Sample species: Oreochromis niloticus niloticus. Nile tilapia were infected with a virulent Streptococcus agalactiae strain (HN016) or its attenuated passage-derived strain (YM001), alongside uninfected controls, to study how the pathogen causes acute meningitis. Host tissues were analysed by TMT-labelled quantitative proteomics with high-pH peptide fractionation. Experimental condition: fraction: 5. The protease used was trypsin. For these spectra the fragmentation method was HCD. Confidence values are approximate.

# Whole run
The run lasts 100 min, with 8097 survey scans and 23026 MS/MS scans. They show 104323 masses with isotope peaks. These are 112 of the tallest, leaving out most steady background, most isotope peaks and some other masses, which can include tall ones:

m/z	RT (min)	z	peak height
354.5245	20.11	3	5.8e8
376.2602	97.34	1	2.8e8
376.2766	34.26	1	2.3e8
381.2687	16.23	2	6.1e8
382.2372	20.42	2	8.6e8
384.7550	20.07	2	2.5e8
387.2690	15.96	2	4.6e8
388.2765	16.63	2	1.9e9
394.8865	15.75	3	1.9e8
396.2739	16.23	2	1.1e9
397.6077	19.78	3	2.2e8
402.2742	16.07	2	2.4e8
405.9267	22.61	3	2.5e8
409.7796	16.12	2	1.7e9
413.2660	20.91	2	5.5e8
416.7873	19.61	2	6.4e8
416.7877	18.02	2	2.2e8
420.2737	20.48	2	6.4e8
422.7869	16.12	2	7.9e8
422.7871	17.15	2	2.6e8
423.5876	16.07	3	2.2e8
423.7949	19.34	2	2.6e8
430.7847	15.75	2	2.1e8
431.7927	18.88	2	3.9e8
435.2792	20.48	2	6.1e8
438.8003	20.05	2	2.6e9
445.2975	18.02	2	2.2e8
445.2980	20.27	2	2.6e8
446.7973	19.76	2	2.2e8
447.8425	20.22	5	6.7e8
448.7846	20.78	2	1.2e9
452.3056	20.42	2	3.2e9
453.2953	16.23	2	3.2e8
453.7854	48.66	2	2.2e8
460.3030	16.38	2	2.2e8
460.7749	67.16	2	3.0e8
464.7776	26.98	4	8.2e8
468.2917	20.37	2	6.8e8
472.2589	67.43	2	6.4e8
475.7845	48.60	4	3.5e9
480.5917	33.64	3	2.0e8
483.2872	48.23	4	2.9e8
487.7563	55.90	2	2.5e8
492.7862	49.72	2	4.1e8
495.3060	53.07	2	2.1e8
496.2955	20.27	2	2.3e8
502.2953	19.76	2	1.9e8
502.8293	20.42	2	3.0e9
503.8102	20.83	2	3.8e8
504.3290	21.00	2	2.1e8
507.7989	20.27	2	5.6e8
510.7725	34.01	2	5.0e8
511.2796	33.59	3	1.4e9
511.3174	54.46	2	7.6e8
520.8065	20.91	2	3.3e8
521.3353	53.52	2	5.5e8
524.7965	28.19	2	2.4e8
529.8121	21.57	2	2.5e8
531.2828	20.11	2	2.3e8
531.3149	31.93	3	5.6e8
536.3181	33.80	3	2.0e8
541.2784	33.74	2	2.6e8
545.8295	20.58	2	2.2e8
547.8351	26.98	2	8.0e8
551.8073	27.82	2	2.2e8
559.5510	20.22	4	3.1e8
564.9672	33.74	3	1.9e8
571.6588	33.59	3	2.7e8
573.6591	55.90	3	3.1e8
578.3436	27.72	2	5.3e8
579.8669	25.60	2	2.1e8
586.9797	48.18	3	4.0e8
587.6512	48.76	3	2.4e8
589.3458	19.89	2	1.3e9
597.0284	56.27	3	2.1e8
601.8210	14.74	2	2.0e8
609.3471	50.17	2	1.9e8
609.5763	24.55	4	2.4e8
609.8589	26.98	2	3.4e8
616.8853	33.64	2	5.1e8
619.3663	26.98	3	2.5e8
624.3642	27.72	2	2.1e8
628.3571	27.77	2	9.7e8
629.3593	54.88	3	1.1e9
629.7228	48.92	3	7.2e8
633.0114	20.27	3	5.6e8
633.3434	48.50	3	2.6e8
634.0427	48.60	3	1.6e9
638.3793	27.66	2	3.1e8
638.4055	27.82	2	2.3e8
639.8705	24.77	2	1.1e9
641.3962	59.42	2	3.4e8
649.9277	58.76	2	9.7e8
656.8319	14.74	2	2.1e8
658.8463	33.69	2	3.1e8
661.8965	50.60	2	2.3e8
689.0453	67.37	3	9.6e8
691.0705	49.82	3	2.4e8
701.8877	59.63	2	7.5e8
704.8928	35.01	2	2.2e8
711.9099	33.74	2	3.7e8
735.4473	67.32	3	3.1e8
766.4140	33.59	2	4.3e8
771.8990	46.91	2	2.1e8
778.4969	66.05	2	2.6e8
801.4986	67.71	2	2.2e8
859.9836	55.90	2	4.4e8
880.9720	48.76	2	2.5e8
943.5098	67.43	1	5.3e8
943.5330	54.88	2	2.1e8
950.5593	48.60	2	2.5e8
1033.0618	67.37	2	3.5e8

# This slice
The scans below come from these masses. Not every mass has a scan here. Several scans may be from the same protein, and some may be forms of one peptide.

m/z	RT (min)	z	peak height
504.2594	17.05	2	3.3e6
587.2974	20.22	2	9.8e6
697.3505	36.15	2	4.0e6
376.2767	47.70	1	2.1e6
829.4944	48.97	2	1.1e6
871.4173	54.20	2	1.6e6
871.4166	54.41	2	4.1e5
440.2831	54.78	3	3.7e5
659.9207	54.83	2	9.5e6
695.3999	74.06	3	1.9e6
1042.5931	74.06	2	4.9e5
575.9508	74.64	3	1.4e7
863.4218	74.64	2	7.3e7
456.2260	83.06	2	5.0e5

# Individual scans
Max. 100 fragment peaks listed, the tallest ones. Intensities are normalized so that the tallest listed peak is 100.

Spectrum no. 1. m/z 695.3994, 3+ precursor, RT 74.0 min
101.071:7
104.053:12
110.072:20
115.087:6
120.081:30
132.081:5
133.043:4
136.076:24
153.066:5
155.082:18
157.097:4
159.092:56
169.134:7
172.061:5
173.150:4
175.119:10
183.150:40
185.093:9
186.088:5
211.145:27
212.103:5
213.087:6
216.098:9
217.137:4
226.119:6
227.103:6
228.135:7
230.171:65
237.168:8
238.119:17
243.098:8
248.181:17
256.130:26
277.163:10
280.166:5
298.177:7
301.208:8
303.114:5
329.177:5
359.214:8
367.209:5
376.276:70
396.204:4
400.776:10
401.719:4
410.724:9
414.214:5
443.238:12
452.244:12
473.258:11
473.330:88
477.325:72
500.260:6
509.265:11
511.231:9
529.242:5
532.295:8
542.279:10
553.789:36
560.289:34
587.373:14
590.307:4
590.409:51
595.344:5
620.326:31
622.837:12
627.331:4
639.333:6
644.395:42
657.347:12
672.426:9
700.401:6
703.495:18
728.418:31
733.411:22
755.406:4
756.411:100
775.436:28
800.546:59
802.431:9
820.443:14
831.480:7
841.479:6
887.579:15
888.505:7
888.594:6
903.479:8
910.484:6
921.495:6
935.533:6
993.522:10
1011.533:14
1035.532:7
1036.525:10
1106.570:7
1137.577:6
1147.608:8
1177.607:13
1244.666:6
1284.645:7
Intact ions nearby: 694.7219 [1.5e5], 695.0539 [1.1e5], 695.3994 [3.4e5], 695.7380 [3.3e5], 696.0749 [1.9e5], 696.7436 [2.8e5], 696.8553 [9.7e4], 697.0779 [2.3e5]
Best match: [TMT6plex]-ENSPVPGTWSPLLTK[TMT6plex] (prob. 99%)
Annotation: W immonium (159.092) | tag ion (230.171) | int(PGT-H2O) (238.119) | int(PGT) (256.130) | int(SPL-H2O) (280.166) | int(SPL) (298.177) | b1+ (359.214) | y1+ (376.276) | y5++ (400.776) | b2+ (473.258) | y2+ (477.325) | int(PGTWS) (529.242) | a3+ (532.295) | b3-H2O+ (542.279) | b3+ (560.289) | y3+ (590.409) | b4-H2O+ (639.333) | b4+ (657.347) | y4+ (703.495) | a5+ (728.418) | b5+ (756.411) | y5+ (800.546) | y6+ (887.579) | b7+ (910.484) | b8-H2O+ (993.522) | b8+ (1011.533) | b10+ (1284.645)

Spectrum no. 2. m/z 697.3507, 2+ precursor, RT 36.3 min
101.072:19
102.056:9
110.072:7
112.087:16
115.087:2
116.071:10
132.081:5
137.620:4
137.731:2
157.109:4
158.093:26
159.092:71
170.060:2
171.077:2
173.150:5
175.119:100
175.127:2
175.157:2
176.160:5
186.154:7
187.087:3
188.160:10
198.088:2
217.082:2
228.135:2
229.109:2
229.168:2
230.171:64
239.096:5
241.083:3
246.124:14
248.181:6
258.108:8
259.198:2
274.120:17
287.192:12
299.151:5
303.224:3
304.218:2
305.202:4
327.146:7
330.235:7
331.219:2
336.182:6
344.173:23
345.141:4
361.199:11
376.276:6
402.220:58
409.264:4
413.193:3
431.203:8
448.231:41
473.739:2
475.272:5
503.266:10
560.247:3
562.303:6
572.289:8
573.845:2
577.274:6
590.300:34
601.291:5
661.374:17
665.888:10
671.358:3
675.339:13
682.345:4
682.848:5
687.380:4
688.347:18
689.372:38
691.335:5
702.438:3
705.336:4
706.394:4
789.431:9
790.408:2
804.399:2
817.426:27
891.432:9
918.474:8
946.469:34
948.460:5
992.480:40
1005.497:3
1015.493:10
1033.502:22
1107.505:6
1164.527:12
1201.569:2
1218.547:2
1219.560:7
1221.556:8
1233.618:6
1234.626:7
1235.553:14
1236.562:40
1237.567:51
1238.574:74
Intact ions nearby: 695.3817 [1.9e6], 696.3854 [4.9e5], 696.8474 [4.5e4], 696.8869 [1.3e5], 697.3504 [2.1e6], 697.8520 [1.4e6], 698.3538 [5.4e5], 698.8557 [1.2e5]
Best match: [TMT6plex]-GDTSVQESWR (prob. 99%)
Annotation: Q immonium (101.072) | E immonium (102.056) | R-NH3 immonium (112.087) | y1-H2O+ (157.109) | y1-NH3+ (158.093) | W immonium (159.092) | y1+ (175.119) | int(DT) (217.082) | int(VQ) (228.135) | tag ion (230.171) | int(SW-CO) (246.124) | int(QE) (258.108) | a1+ (259.198) | int(SW) (274.120) | b1+ (287.192) | y2-NH3+ (344.173) | int(QES) (345.141) | y2+ (361.199) | b2+ (402.220) | y3-NH3+ (431.203) | y3+ (448.231) | a3+ (475.272) | b3+ (503.266) | y4-NH3+ (560.247) | a4+ (562.303) | b4-H2O+ (572.289) | y4+ (577.274) | b4+ (590.300) | a5+ (661.374) | b5-H2O+ (671.358) | precursor-H2O++ (688.347) | b5+ (689.372) | y5+ (705.336) | a6+ (789.431) | y6+ (804.399) | b6+ (817.426) | y7+ (891.432) | a7+ (918.474) | b7+ (946.469) | y8+ (992.480) | b8-H2O+ (1015.493) | b8+ (1033.502) | y9+ (1107.505) | b9-H2O+ (1201.569)

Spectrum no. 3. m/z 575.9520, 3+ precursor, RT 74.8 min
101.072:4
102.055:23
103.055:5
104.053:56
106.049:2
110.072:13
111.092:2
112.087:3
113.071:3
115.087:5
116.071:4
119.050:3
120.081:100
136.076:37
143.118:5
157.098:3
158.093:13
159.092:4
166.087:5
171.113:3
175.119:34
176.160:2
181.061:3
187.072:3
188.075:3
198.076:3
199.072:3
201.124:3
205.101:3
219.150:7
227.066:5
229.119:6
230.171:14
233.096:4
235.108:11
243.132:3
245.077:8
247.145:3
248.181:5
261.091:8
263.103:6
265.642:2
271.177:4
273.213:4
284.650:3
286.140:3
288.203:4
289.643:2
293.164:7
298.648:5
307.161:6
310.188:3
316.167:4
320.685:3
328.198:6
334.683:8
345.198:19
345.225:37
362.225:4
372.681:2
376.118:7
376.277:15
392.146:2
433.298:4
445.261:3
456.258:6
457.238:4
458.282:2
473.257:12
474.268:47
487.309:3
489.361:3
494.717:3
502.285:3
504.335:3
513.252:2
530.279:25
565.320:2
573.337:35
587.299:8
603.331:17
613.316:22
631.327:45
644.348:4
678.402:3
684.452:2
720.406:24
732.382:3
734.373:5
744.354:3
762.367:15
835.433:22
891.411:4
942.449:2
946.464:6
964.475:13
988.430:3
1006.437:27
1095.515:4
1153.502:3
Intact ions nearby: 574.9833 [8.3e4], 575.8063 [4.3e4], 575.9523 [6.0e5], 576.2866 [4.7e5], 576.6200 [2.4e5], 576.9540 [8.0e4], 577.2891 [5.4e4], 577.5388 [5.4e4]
Best match: [TMT6plex]-DQGTMEDFVEGLR (prob. 99%)
Annotation: Q immonium (101.072) | E immonium (102.055) | M immonium (104.053) | R-NH3 immonium (112.087) | F immonium (120.081) | int(GL-CO) (143.118) | y1-NH3+ (158.093) | int(GL) (171.113) | y1+ (175.119) | int(EG) (187.072) | int(VE-CO) (201.124) | int(TM-CO) (205.101) | int(FV-CO) (219.150) | int(ED-H2O) (227.066) | int(VE) (229.119) | tag ion (230.171) | int(TM) (233.096) | int(DF-CO) (235.108) | int(ED) (245.077) | int(FV) (247.145) | int(ME) (261.091) | int(DF) (263.103) | y2-NH3+ (271.177) | int(VEG) (286.140) | y2+ (288.203) | y3-NH3+ (328.198) | b1+ (345.198) | y3+ (345.225) | int(MED) (376.118) | int(EDF) (392.146) | a2+ (445.261) | y4-H2O+ (456.258) | y4-NH3+ (457.238) | b2+ (473.257) | y4+ (474.268) | a3+ (502.285) | b3-NH3+ (513.252) | b3+ (530.279) | y5+ (573.337) | a4+ (603.331) | b4-H2O+ (613.316) | b4+ (631.327) | y6+ (720.406) | a5+ (734.373) | b5-H2O+ (744.354) | b5+ (762.367) | y7+ (835.433) | b6+ (891.411) | y8-H2O+ (946.464) | y8+ (964.475) | b7-H2O+ (988.430) | b7+ (1006.437) | y9+ (1095.515) | b8+ (1153.502)

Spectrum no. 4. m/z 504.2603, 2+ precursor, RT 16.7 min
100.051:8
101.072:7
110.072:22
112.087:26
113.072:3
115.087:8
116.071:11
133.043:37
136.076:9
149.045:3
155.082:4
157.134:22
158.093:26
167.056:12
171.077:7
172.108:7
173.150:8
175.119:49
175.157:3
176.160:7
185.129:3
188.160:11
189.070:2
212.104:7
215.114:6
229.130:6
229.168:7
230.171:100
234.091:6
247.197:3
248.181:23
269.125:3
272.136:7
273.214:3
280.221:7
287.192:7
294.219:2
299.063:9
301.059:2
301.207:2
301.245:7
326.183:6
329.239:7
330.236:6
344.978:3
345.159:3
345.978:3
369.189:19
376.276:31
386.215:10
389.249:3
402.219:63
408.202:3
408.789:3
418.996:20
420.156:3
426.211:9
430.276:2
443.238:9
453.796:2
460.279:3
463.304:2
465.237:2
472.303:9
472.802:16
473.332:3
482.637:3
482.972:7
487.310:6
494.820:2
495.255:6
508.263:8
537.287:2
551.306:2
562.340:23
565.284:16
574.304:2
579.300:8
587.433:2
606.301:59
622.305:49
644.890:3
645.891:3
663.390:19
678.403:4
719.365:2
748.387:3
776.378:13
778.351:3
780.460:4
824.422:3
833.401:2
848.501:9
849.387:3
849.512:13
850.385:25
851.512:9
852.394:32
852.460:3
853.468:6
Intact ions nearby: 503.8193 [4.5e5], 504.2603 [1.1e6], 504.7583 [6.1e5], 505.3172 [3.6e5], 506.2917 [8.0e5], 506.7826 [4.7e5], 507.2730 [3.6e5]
Best match: [TMT6plex]-GDYGPGGR (prob. 99%)
Annotation: R-NH3 immonium (112.087) | Y immonium (136.076) | y1-NH3+ (158.093) | y1+ (175.119) | int(GPG) (212.104) | y2-NH3+ (215.114) | tag ion (230.171) | int(GPGG) (269.125) | y3-NH3+ (272.136) | b1+ (287.192) | y4-NH3+ (369.189) | y4+ (386.215) | b2+ (402.219) | y5-NH3+ (426.211) | y5+ (443.238) | precursor-H2O++ (495.255) | a3+ (537.287) | b3+ (565.284) | y6+ (606.301) | b4+ (622.305) | b5+ (719.365) | a6+ (748.387) | b6+ (776.378) | b7+ (833.401)

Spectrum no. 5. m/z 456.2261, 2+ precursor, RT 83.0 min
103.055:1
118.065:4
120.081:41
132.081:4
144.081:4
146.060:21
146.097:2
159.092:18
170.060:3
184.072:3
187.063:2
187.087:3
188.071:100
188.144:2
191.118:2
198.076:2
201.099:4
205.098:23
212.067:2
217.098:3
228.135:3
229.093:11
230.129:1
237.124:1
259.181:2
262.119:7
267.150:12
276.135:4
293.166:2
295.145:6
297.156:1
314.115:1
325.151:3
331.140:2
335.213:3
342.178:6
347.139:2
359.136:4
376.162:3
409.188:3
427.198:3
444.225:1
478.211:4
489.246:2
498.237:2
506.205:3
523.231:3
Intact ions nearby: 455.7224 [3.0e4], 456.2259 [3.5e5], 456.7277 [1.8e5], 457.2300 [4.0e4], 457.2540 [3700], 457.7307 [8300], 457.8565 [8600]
Best match: no confident match

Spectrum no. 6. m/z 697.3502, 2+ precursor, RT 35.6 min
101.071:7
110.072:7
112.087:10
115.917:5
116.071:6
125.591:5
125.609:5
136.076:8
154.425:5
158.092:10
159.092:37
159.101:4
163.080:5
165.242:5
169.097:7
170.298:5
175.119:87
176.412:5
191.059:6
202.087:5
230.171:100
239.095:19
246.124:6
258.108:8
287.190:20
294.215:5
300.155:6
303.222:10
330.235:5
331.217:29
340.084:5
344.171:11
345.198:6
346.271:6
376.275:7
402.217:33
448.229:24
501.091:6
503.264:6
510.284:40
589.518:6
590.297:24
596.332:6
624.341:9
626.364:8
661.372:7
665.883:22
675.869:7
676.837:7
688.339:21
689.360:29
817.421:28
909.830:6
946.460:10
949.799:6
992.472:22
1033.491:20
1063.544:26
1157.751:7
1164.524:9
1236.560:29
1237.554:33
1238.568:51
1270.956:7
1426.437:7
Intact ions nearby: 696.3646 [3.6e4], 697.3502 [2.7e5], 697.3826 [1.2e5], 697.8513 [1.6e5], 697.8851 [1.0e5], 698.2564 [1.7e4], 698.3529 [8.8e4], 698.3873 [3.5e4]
Same precursor as scan 2. Shared peaks include that scan's b4+, b5+, b6+, b7+, b8+, y1+, y3+ and y8+.
Best match: [TMT6plex]-GDTSVQESWR (prob. 99%)
Annotation: Q immonium (101.071) | R-NH3 immonium (112.087) | y1-NH3+ (158.092) | W immonium (159.092) | y1+ (175.119) | tag ion (230.171) | b1+ (287.190) | y2-NH3+ (344.171) | b2+ (402.217) | y3+ (448.229) | b3+ (503.264) | b4+ (590.297) | a5+ (661.372) | precursor-H2O++ (688.339) | b5+ (689.360) | b6+ (817.421) | b7+ (946.460) | y8+ (992.472) | b8+ (1033.491)

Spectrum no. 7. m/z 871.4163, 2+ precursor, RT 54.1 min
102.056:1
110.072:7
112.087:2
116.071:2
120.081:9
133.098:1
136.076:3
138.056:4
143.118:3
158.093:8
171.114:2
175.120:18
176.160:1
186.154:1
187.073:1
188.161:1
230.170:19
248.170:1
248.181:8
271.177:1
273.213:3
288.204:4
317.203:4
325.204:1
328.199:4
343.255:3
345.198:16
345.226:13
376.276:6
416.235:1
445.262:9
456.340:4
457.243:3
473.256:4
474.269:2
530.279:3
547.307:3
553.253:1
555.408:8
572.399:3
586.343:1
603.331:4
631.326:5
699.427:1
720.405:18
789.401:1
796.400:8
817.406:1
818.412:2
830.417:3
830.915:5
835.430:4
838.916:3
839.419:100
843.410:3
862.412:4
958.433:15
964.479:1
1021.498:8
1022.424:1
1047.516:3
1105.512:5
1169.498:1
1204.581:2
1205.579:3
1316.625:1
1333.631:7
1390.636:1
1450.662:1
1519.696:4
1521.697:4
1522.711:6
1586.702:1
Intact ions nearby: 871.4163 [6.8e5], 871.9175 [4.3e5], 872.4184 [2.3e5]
Relative to scan 3, the neutral mass is about 15.98 Da heavier. Recurring here: that scan's b4+, y1+, y2+, y3+, y4+, y6+, y7+ and y8+. Shifted by that mass: that scan's b7+ to 1022.424, b8+ to 1169.498.
Best match: [TMT6plex]-DQGTM[Oxidation]EDFVEGLR (prob. 99%)
Annotation: E immonium (102.056) | R-NH3 immonium (112.087) | F immonium (120.081) | y1-NH3+ (158.093) | y1+ (175.120) | tag ion (230.170) | y2-NH3+ (271.177) | y2+ (288.204) | a1+ (317.203) | y3-NH3+ (328.199) | b1+ (345.198) | y3+ (345.226) | a2+ (445.262) | y4-NH3+ (457.243) | b2+ (473.256) | y4+ (474.269) | b3+ (530.279) | a4+ (603.331) | b4+ (631.326) | y6+ (720.405) | y7-NH3+ (818.412) | y7+ (835.430) | precursor-CH4SO++ (839.419) | b6-CH4SO+ (843.410) | precursor-H2O++ (862.412) | b7-CH4SO+ (958.433) | y8+ (964.479) | b7+ (1022.424) | y9-CH4SO+ (1047.516) | b8+ (1169.498) | y11-CH4SO+ (1205.579) | b11-CH4SO+ (1390.636)

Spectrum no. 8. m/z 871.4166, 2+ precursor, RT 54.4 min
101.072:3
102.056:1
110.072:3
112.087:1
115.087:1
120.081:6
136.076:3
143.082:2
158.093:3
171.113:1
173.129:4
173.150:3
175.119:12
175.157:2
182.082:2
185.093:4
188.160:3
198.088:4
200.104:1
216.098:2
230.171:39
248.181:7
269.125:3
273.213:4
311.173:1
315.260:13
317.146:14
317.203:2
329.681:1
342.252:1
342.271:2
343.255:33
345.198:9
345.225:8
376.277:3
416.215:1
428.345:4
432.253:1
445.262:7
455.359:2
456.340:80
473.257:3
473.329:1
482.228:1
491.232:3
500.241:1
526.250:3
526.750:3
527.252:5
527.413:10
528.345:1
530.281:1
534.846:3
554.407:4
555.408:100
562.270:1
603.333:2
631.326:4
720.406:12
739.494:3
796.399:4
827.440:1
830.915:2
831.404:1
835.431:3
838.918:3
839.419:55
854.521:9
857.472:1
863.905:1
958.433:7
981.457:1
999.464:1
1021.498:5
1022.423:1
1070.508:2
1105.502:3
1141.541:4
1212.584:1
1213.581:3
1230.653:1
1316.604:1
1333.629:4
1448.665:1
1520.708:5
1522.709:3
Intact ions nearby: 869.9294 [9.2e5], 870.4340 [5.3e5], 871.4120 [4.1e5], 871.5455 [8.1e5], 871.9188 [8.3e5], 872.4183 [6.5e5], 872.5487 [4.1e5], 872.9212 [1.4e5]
The same precursor as scan 7 and at about the same time. The peaks in common include that scan's b2+, b3+, b4+, b7+, y1+, y3+, y6+ and y7+.
Best match: [TMT6plex]-DQGTM[Oxidation]EDFVEGLR (prob. 90%)
Annotation: Q immonium (101.072) | E immonium (102.056) | R-NH3 immonium (112.087) | F immonium (120.081) | y1-NH3+ (158.093) | y1+ (175.119) | tag ion (230.171) | a1+ (317.203) | b1+ (345.198) | y3+ (345.225) | a2+ (445.262) | b2+ (473.257) | b3+ (530.281) | a4+ (603.333) | b4+ (631.326) | y6+ (720.406) | y7+ (835.431) | precursor-CH4SO++ (839.419) | b7-CH4SO+ (958.433) | b7+ (1022.423) | b8-CH4SO+ (1105.502)

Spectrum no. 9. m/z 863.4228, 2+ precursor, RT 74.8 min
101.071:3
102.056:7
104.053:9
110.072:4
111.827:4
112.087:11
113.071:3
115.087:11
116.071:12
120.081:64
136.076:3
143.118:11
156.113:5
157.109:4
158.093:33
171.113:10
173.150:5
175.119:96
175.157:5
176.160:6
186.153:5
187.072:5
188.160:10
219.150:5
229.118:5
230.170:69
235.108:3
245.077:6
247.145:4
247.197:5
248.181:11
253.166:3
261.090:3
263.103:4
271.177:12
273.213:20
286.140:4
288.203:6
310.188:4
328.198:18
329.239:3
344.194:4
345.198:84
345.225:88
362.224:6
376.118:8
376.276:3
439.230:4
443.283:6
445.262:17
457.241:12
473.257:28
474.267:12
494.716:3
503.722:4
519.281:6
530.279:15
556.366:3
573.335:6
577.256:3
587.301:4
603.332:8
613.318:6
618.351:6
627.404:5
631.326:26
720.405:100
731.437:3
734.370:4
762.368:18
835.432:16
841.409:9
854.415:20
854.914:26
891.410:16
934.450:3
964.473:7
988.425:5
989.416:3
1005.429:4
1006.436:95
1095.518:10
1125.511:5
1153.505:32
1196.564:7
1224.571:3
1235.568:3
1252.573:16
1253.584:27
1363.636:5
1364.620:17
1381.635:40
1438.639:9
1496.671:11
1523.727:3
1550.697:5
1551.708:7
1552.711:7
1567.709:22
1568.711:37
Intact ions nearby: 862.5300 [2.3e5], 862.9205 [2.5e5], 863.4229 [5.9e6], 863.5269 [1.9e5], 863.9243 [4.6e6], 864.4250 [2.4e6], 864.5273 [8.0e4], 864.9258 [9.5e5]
Same neutral mass as scan 3, in a different charge state and at about the same time. Shared peaks include scan 3's y2+, y3+, y4+, y5+, y6+, y7+, y8+ and y9+.
Best match: [TMT6plex]-DQGTMEDFVEGLR (prob. 99%)
Annotation: Q immonium (101.071) | E immonium (102.056) | M immonium (104.053) | R-NH3 immonium (112.087) | F immonium (120.081) | int(GL-CO) (143.118) | y1-H2O+ (157.109) | y1-NH3+ (158.093) | int(GL) (171.113) | y1+ (175.119) | int(EG) (187.072) | int(FV-CO) (219.150) | int(VE) (229.118) | tag ion (230.170) | int(DF-CO) (235.108) | int(ED) (245.077) | int(FV) (247.145) | int(ME) (261.090) | int(DF) (263.103) | y2-NH3+ (271.177) | int(VEG) (286.140) | y2+ (288.203) | y3-NH3+ (328.198) | b1+ (345.198) | y3+ (345.225) | int(MED) (376.118) | a2+ (445.262) | y4-NH3+ (457.241) | b2+ (473.257) | y4+ (474.267) | b3+ (530.279) | y5+ (573.335) | a4+ (603.332) | b4-H2O+ (613.318) | b4+ (631.326) | y6+ (720.405) | a5+ (734.370) | b5+ (762.368) | y7+ (835.432) | precursor-H2O++ (854.415) | precursor-NH3++ (854.914) | b6+ (891.410) | y8+ (964.473) | b7-H2O+ (988.425) | b7-NH3+ (989.416) | b7+ (1006.436) | y9+ (1095.518) | a8+ (1125.511) | b8+ (1153.505) | y10+ (1196.564) | b9+ (1252.573) | y11+ (1253.584) | y12-H2O+ (1363.636) | y12-NH3+ (1364.620) | b11+ (1438.639)

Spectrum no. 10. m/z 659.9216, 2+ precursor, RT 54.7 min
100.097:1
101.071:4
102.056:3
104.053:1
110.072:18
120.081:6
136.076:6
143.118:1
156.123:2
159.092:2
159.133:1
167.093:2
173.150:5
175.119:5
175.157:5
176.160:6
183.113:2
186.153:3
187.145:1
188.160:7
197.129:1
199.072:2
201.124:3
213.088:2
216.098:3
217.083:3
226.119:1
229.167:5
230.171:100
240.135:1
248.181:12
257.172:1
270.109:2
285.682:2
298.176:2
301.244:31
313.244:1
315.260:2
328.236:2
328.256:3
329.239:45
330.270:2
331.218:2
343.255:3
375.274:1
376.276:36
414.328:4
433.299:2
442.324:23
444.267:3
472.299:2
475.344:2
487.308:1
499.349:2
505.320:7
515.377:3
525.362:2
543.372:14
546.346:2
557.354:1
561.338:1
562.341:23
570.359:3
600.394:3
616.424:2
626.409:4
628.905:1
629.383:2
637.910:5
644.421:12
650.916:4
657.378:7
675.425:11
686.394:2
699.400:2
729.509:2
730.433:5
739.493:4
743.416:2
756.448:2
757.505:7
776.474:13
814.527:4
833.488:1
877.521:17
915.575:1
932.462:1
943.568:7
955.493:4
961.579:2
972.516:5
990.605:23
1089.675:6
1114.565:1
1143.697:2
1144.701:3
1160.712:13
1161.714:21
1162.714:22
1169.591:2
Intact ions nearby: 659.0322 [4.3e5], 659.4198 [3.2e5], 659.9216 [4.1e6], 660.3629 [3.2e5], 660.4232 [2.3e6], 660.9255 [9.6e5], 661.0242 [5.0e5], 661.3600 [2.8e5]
Best match: [TMT6plex]-VLTTLGEK[TMT6plex] (prob. 99%)
Annotation: E immonium (102.056) | tag ion (230.171) | a1+ (301.244) | b1+ (329.239) | y1+ (376.276) | a2+ (414.328) | b2+ (442.324) | y2-H2O+ (487.308) | y2+ (505.320) | a3+ (515.377) | b3-H2O+ (525.362) | b3+ (543.372) | y3+ (562.341) | a4+ (616.424) | b4-H2O+ (626.409) | b4+ (644.421) | precursor-H2O++ (650.916) | y4+ (675.425) | a5+ (729.509) | b5-H2O+ (739.493) | b5+ (757.505) | y5+ (776.474) | b6+ (814.527) | y6+ (877.521) | a7+ (915.575) | b7+ (943.568) | y7+ (990.605)

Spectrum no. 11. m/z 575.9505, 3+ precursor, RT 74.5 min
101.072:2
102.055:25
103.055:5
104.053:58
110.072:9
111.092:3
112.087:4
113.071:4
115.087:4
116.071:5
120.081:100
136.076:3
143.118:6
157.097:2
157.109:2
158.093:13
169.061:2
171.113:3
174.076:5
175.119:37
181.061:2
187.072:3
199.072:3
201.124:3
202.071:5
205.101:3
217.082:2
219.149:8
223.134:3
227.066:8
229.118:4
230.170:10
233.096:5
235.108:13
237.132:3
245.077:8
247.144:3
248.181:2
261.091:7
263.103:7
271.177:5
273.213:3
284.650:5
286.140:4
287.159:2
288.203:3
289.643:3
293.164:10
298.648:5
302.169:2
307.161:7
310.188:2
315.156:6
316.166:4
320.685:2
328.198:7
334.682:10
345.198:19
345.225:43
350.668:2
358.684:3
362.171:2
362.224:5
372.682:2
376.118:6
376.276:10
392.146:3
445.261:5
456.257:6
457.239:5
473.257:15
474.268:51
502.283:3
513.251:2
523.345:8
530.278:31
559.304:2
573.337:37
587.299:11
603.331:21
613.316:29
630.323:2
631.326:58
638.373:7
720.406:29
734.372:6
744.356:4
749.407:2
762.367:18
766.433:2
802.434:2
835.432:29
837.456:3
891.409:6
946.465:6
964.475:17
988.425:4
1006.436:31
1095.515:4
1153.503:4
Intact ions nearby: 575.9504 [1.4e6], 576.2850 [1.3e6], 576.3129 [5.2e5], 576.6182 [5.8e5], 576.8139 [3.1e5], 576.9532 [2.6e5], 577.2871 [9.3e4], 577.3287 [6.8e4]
The same neutral mass as scan 9, in a different charge state and at about the same time. The peaks in common include that scan's y2+, y3+, y4+, y5+, y6+, y7+, y8+ and y9+.
Best match: [TMT6plex]-DQGTMEDFVEGLR (prob. 99%)
Annotation: Q immonium (101.072) | E immonium (102.055) | M immonium (104.053) | R-NH3 immonium (112.087) | F immonium (120.081) | int(GL-CO) (143.118) | y1-H2O+ (157.109) | y1-NH3+ (158.093) | int(EG-H2O) (169.061) | int(GL) (171.113) | y1+ (175.119) | int(EG) (187.072) | int(VE-CO) (201.124) | int(TM-CO) (205.101) | int(ED-CO) (217.082) | int(FV-CO) (219.149) | int(ED-H2O) (227.066) | int(VE) (229.118) | tag ion (230.170) | int(TM) (233.096) | int(DF-CO) (235.108) | int(ED) (245.077) | int(FV) (247.144) | int(ME) (261.091) | int(DF) (263.103) | y2-NH3+ (271.177) | int(VEG) (286.140) | y2+ (288.203) | y3-NH3+ (328.198) | b1+ (345.198) | y3+ (345.225) | int(DFV) (362.171) | int(MED) (376.118) | int(EDF) (392.146) | a2+ (445.261) | y4-H2O+ (456.257) | y4-NH3+ (457.239) | b2+ (473.257) | y4+ (474.268) | a3+ (502.283) | b3-NH3+ (513.251) | b3+ (530.278) | y5+ (573.337) | a4+ (603.331) | b4-H2O+ (613.316) | b4+ (631.326) | y6+ (720.406) | a5+ (734.372) | b5-H2O+ (744.356) | b5+ (762.367) | y7+ (835.432) | b6+ (891.409) | y8-H2O+ (946.465) | y8+ (964.475) | b7-H2O+ (988.425) | b7+ (1006.436) | y9+ (1095.515) | b8+ (1153.503)

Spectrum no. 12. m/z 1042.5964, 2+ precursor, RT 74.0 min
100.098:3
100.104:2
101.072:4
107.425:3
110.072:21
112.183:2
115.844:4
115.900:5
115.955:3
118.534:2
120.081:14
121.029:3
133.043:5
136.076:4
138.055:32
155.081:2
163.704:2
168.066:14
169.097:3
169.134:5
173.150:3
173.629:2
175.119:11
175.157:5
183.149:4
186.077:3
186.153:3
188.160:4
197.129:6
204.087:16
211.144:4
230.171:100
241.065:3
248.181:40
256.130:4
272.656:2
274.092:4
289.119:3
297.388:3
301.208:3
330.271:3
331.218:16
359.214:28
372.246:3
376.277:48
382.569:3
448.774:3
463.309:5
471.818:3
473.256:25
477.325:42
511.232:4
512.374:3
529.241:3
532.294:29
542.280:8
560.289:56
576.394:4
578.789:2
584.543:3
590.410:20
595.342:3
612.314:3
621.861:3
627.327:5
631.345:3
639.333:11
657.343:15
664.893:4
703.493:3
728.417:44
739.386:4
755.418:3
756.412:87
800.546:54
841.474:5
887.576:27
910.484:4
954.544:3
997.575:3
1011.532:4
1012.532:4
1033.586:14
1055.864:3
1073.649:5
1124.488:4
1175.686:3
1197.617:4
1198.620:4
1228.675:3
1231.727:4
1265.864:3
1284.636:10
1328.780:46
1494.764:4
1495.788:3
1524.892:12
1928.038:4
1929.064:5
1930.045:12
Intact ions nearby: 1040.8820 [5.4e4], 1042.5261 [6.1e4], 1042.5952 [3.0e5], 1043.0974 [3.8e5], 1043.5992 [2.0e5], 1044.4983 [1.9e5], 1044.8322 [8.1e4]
Same neutral mass as scan 1, at another charge and at about the same time. Recurring here: that scan's b8+, b10+, y1+, y2+, y3+, y4+, y5+ and y6+.
Best match: [TMT6plex]-ENSPVPGTWSPLLTK[TMT6plex] (prob. 99%)
Annotation: int(PG) (155.081) | int(PV-CO) (169.134) | int(PL-CO) (183.149) | int(PV) (197.129) | int(PL) (211.144) | tag ion (230.171) | int(PGT) (256.130) | a1+ (331.218) | b1+ (359.214) | y1+ (376.277) | b2+ (473.256) | y2+ (477.325) | int(PGTWS) (529.241) | a3+ (532.294) | b3-H2O+ (542.280) | b3+ (560.289) | y3+ (590.410) | b4-H2O+ (639.333) | b4+ (657.343) | y10++ (664.893) | y4+ (703.493) | a5+ (728.417) | b5-NH3+ (739.386) | b5+ (756.412) | y5+ (800.546) | y6+ (887.576) | b7+ (910.484) | b8+ (1011.532) | b8+ M+1 (1012.532) | precursor-H2O++ (1033.586) | y7+ (1073.649) | b9+ (1197.617) | b9+ M+1 (1198.620) | y9+ (1231.727) | b10+ (1284.636) | y10+ (1328.780) | y12+ (1524.892)

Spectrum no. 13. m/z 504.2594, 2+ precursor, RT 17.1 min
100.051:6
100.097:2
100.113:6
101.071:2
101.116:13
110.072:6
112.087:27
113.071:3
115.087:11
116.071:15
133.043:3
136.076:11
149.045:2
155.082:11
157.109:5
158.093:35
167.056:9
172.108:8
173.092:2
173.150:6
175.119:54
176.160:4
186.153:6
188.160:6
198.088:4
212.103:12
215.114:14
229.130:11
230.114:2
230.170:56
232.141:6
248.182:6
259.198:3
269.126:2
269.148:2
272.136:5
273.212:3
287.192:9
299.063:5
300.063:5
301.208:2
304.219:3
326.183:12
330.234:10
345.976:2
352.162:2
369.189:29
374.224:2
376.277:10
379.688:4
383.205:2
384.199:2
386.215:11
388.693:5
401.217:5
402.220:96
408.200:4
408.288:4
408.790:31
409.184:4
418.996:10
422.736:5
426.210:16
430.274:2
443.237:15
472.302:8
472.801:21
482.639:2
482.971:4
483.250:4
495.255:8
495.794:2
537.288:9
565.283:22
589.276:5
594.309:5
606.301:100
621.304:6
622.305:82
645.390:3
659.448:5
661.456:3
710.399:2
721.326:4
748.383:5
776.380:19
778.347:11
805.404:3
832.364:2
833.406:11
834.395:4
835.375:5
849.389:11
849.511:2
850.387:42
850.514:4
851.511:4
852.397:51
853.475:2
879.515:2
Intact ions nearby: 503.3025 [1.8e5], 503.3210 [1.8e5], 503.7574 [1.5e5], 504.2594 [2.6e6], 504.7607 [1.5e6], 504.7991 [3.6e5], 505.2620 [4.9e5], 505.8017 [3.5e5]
Same precursor as scan 4 and at about the same time. Recurring here: that scan's b3+, b4+, b6+, b7+, y1+, y4+, y5+ and y6+.
Best match: [TMT6plex]-GDYGPGGR (prob. 99%)
Annotation: R-NH3 immonium (112.087) | Y immonium (136.076) | int(GP) (155.082) | y1-H2O+ (157.109) | y1-NH3+ (158.093) | y1+ (175.119) | int(GPG) (212.103) | y2-NH3+ (215.114) | tag ion (230.170) | y2+ (232.141) | a1+ (259.198) | int(GPGG) (269.126) | y3-NH3+ (272.136) | b1+ (287.192) | y7-H2O++ (352.162) | y4-NH3+ (369.189) | a2+ (374.224) | y4+ (386.215) | b2+ (402.220) | y5-NH3+ (426.210) | y5+ (443.237) | precursor-H2O++ (495.255) | a3+ (537.288) | b3+ (565.283) | y6-NH3+ (589.276) | a4+ (594.309) | y6+ (606.301) | b4+ (622.305) | y7+ (721.326) | a6+ (748.383) | b6+ (776.380) | a7+ (805.404) | b7+ (833.406)

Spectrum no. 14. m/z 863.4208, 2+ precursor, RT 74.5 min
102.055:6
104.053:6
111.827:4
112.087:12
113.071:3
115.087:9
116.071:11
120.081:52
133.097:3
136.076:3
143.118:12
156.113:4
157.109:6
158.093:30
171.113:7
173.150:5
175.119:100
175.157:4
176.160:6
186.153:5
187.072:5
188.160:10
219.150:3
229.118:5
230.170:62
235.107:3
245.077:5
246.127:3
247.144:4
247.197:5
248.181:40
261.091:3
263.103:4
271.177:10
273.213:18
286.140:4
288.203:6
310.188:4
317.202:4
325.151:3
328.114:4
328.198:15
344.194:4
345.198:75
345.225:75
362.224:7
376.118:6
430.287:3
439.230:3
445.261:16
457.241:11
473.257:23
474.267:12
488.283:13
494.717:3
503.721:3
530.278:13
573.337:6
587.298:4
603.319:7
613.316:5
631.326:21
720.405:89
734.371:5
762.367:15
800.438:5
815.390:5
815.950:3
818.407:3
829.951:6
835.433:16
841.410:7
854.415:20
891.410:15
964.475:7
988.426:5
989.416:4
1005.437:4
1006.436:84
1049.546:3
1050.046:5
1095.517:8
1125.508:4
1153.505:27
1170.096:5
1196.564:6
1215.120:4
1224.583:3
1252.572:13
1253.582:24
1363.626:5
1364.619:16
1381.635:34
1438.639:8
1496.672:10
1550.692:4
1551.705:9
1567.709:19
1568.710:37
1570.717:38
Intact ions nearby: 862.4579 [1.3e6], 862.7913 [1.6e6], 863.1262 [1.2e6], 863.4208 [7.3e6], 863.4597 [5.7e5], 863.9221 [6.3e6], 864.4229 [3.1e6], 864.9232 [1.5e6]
Same neutral mass as scan 11, at another charge and at about the same time. Recurring here: scan 11's y2+, y3+, y4+, y5+, y6+, y7+, y8+ and y9+.
Best match: [TMT6plex]-DQGTMEDFVEGLR (prob. 99%)
Annotation: E immonium (102.055) | M immonium (104.053) | R-NH3 immonium (112.087) | F immonium (120.081) | int(GL-CO) (143.118) | y1-H2O+ (157.109) | y1-NH3+ (158.093) | int(GL) (171.113) | y1+ (175.119) | int(EG) (187.072) | int(FV-CO) (219.150) | int(VE) (229.118) | tag ion (230.170) | int(DF-CO) (235.107) | int(ED) (245.077) | int(FV) (247.144) | int(ME) (261.091) | int(DF) (263.103) | y2-NH3+ (271.177) | int(VEG) (286.140) | y2+ (288.203) | a1+ (317.202) | y3-NH3+ (328.198) | b1+ (345.198) | y3+ (345.225) | int(MED) (376.118) | a2+ (445.261) | y4-NH3+ (457.241) | b2+ (473.257) | y4+ (474.267) | b3+ (530.278) | y5+ (573.337) | b4-H2O+ (613.316) | b4+ (631.326) | y6+ (720.405) | a5+ (734.371) | b5+ (762.367) | y7-NH3+ (818.407) | y7+ (835.433) | precursor-H2O++ (854.415) | b6+ (891.410) | y8+ (964.475) | b7-H2O+ (988.426) | b7-NH3+ (989.416) | b7+ (1006.436) | y9+ (1095.517) | a8+ (1125.508) | b8+ (1153.505) | y10+ (1196.564) | a9+ (1224.583) | b9+ (1252.572) | y11+ (1253.582) | y12-NH3+ (1364.619) | b11+ (1438.639)

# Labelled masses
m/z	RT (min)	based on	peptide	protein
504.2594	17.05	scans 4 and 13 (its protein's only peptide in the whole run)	[TMT6plex]-GDYGPGGR	CPSF6 (rests on one peptide)
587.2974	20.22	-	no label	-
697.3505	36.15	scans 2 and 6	[TMT6plex]-GDTSVQESWR	Tyrosine-protein phosphatase non-receptor type (I3KJ25)
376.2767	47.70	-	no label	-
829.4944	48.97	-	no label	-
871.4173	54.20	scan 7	[TMT6plex]-DQGTM[Oxidation]EDFVEGLR	EF-hand domain-containing protein (I3K290)
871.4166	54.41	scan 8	[TMT6plex]-DQGTM[Oxidation]EDFVEGLR	EF-hand domain-containing protein (I3K290)
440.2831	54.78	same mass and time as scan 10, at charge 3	[TMT6plex]-VLTTLGEK[TMT6plex]	EF-hand domain-containing protein (I3K290)
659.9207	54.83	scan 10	[TMT6plex]-VLTTLGEK[TMT6plex]	EF-hand domain-containing protein (I3K290)
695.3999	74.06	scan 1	[TMT6plex]-ENSPVPGTWSPLLTK[TMT6plex]	Tyrosine-protein phosphatase non-receptor type (I3KJ25)
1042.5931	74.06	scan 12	[TMT6plex]-ENSPVPGTWSPLLTK[TMT6plex]	Tyrosine-protein phosphatase non-receptor type (I3KJ25)
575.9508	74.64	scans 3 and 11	[TMT6plex]-DQGTMEDFVEGLR	EF-hand domain-containing protein (I3K290)
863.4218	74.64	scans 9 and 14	[TMT6plex]-DQGTMEDFVEGLR	EF-hand domain-containing protein (I3K290)
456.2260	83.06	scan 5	no label	-

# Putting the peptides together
- Scans 1, 2, 6 and 12: 2 peptides of Tyrosine-protein phosphatase non-receptor type (LOC100694996, I3KJ25). These scans cover residues 281-290 and 390-404 of its 424 residues.
- Scans 3, 7, 8, 9, 10, 11 and 14: 2 peptides of EF-hand domain-containing protein (zgc:153867, I3K290). These scans cover residues 138-150 and 168-175 of its 207 residues.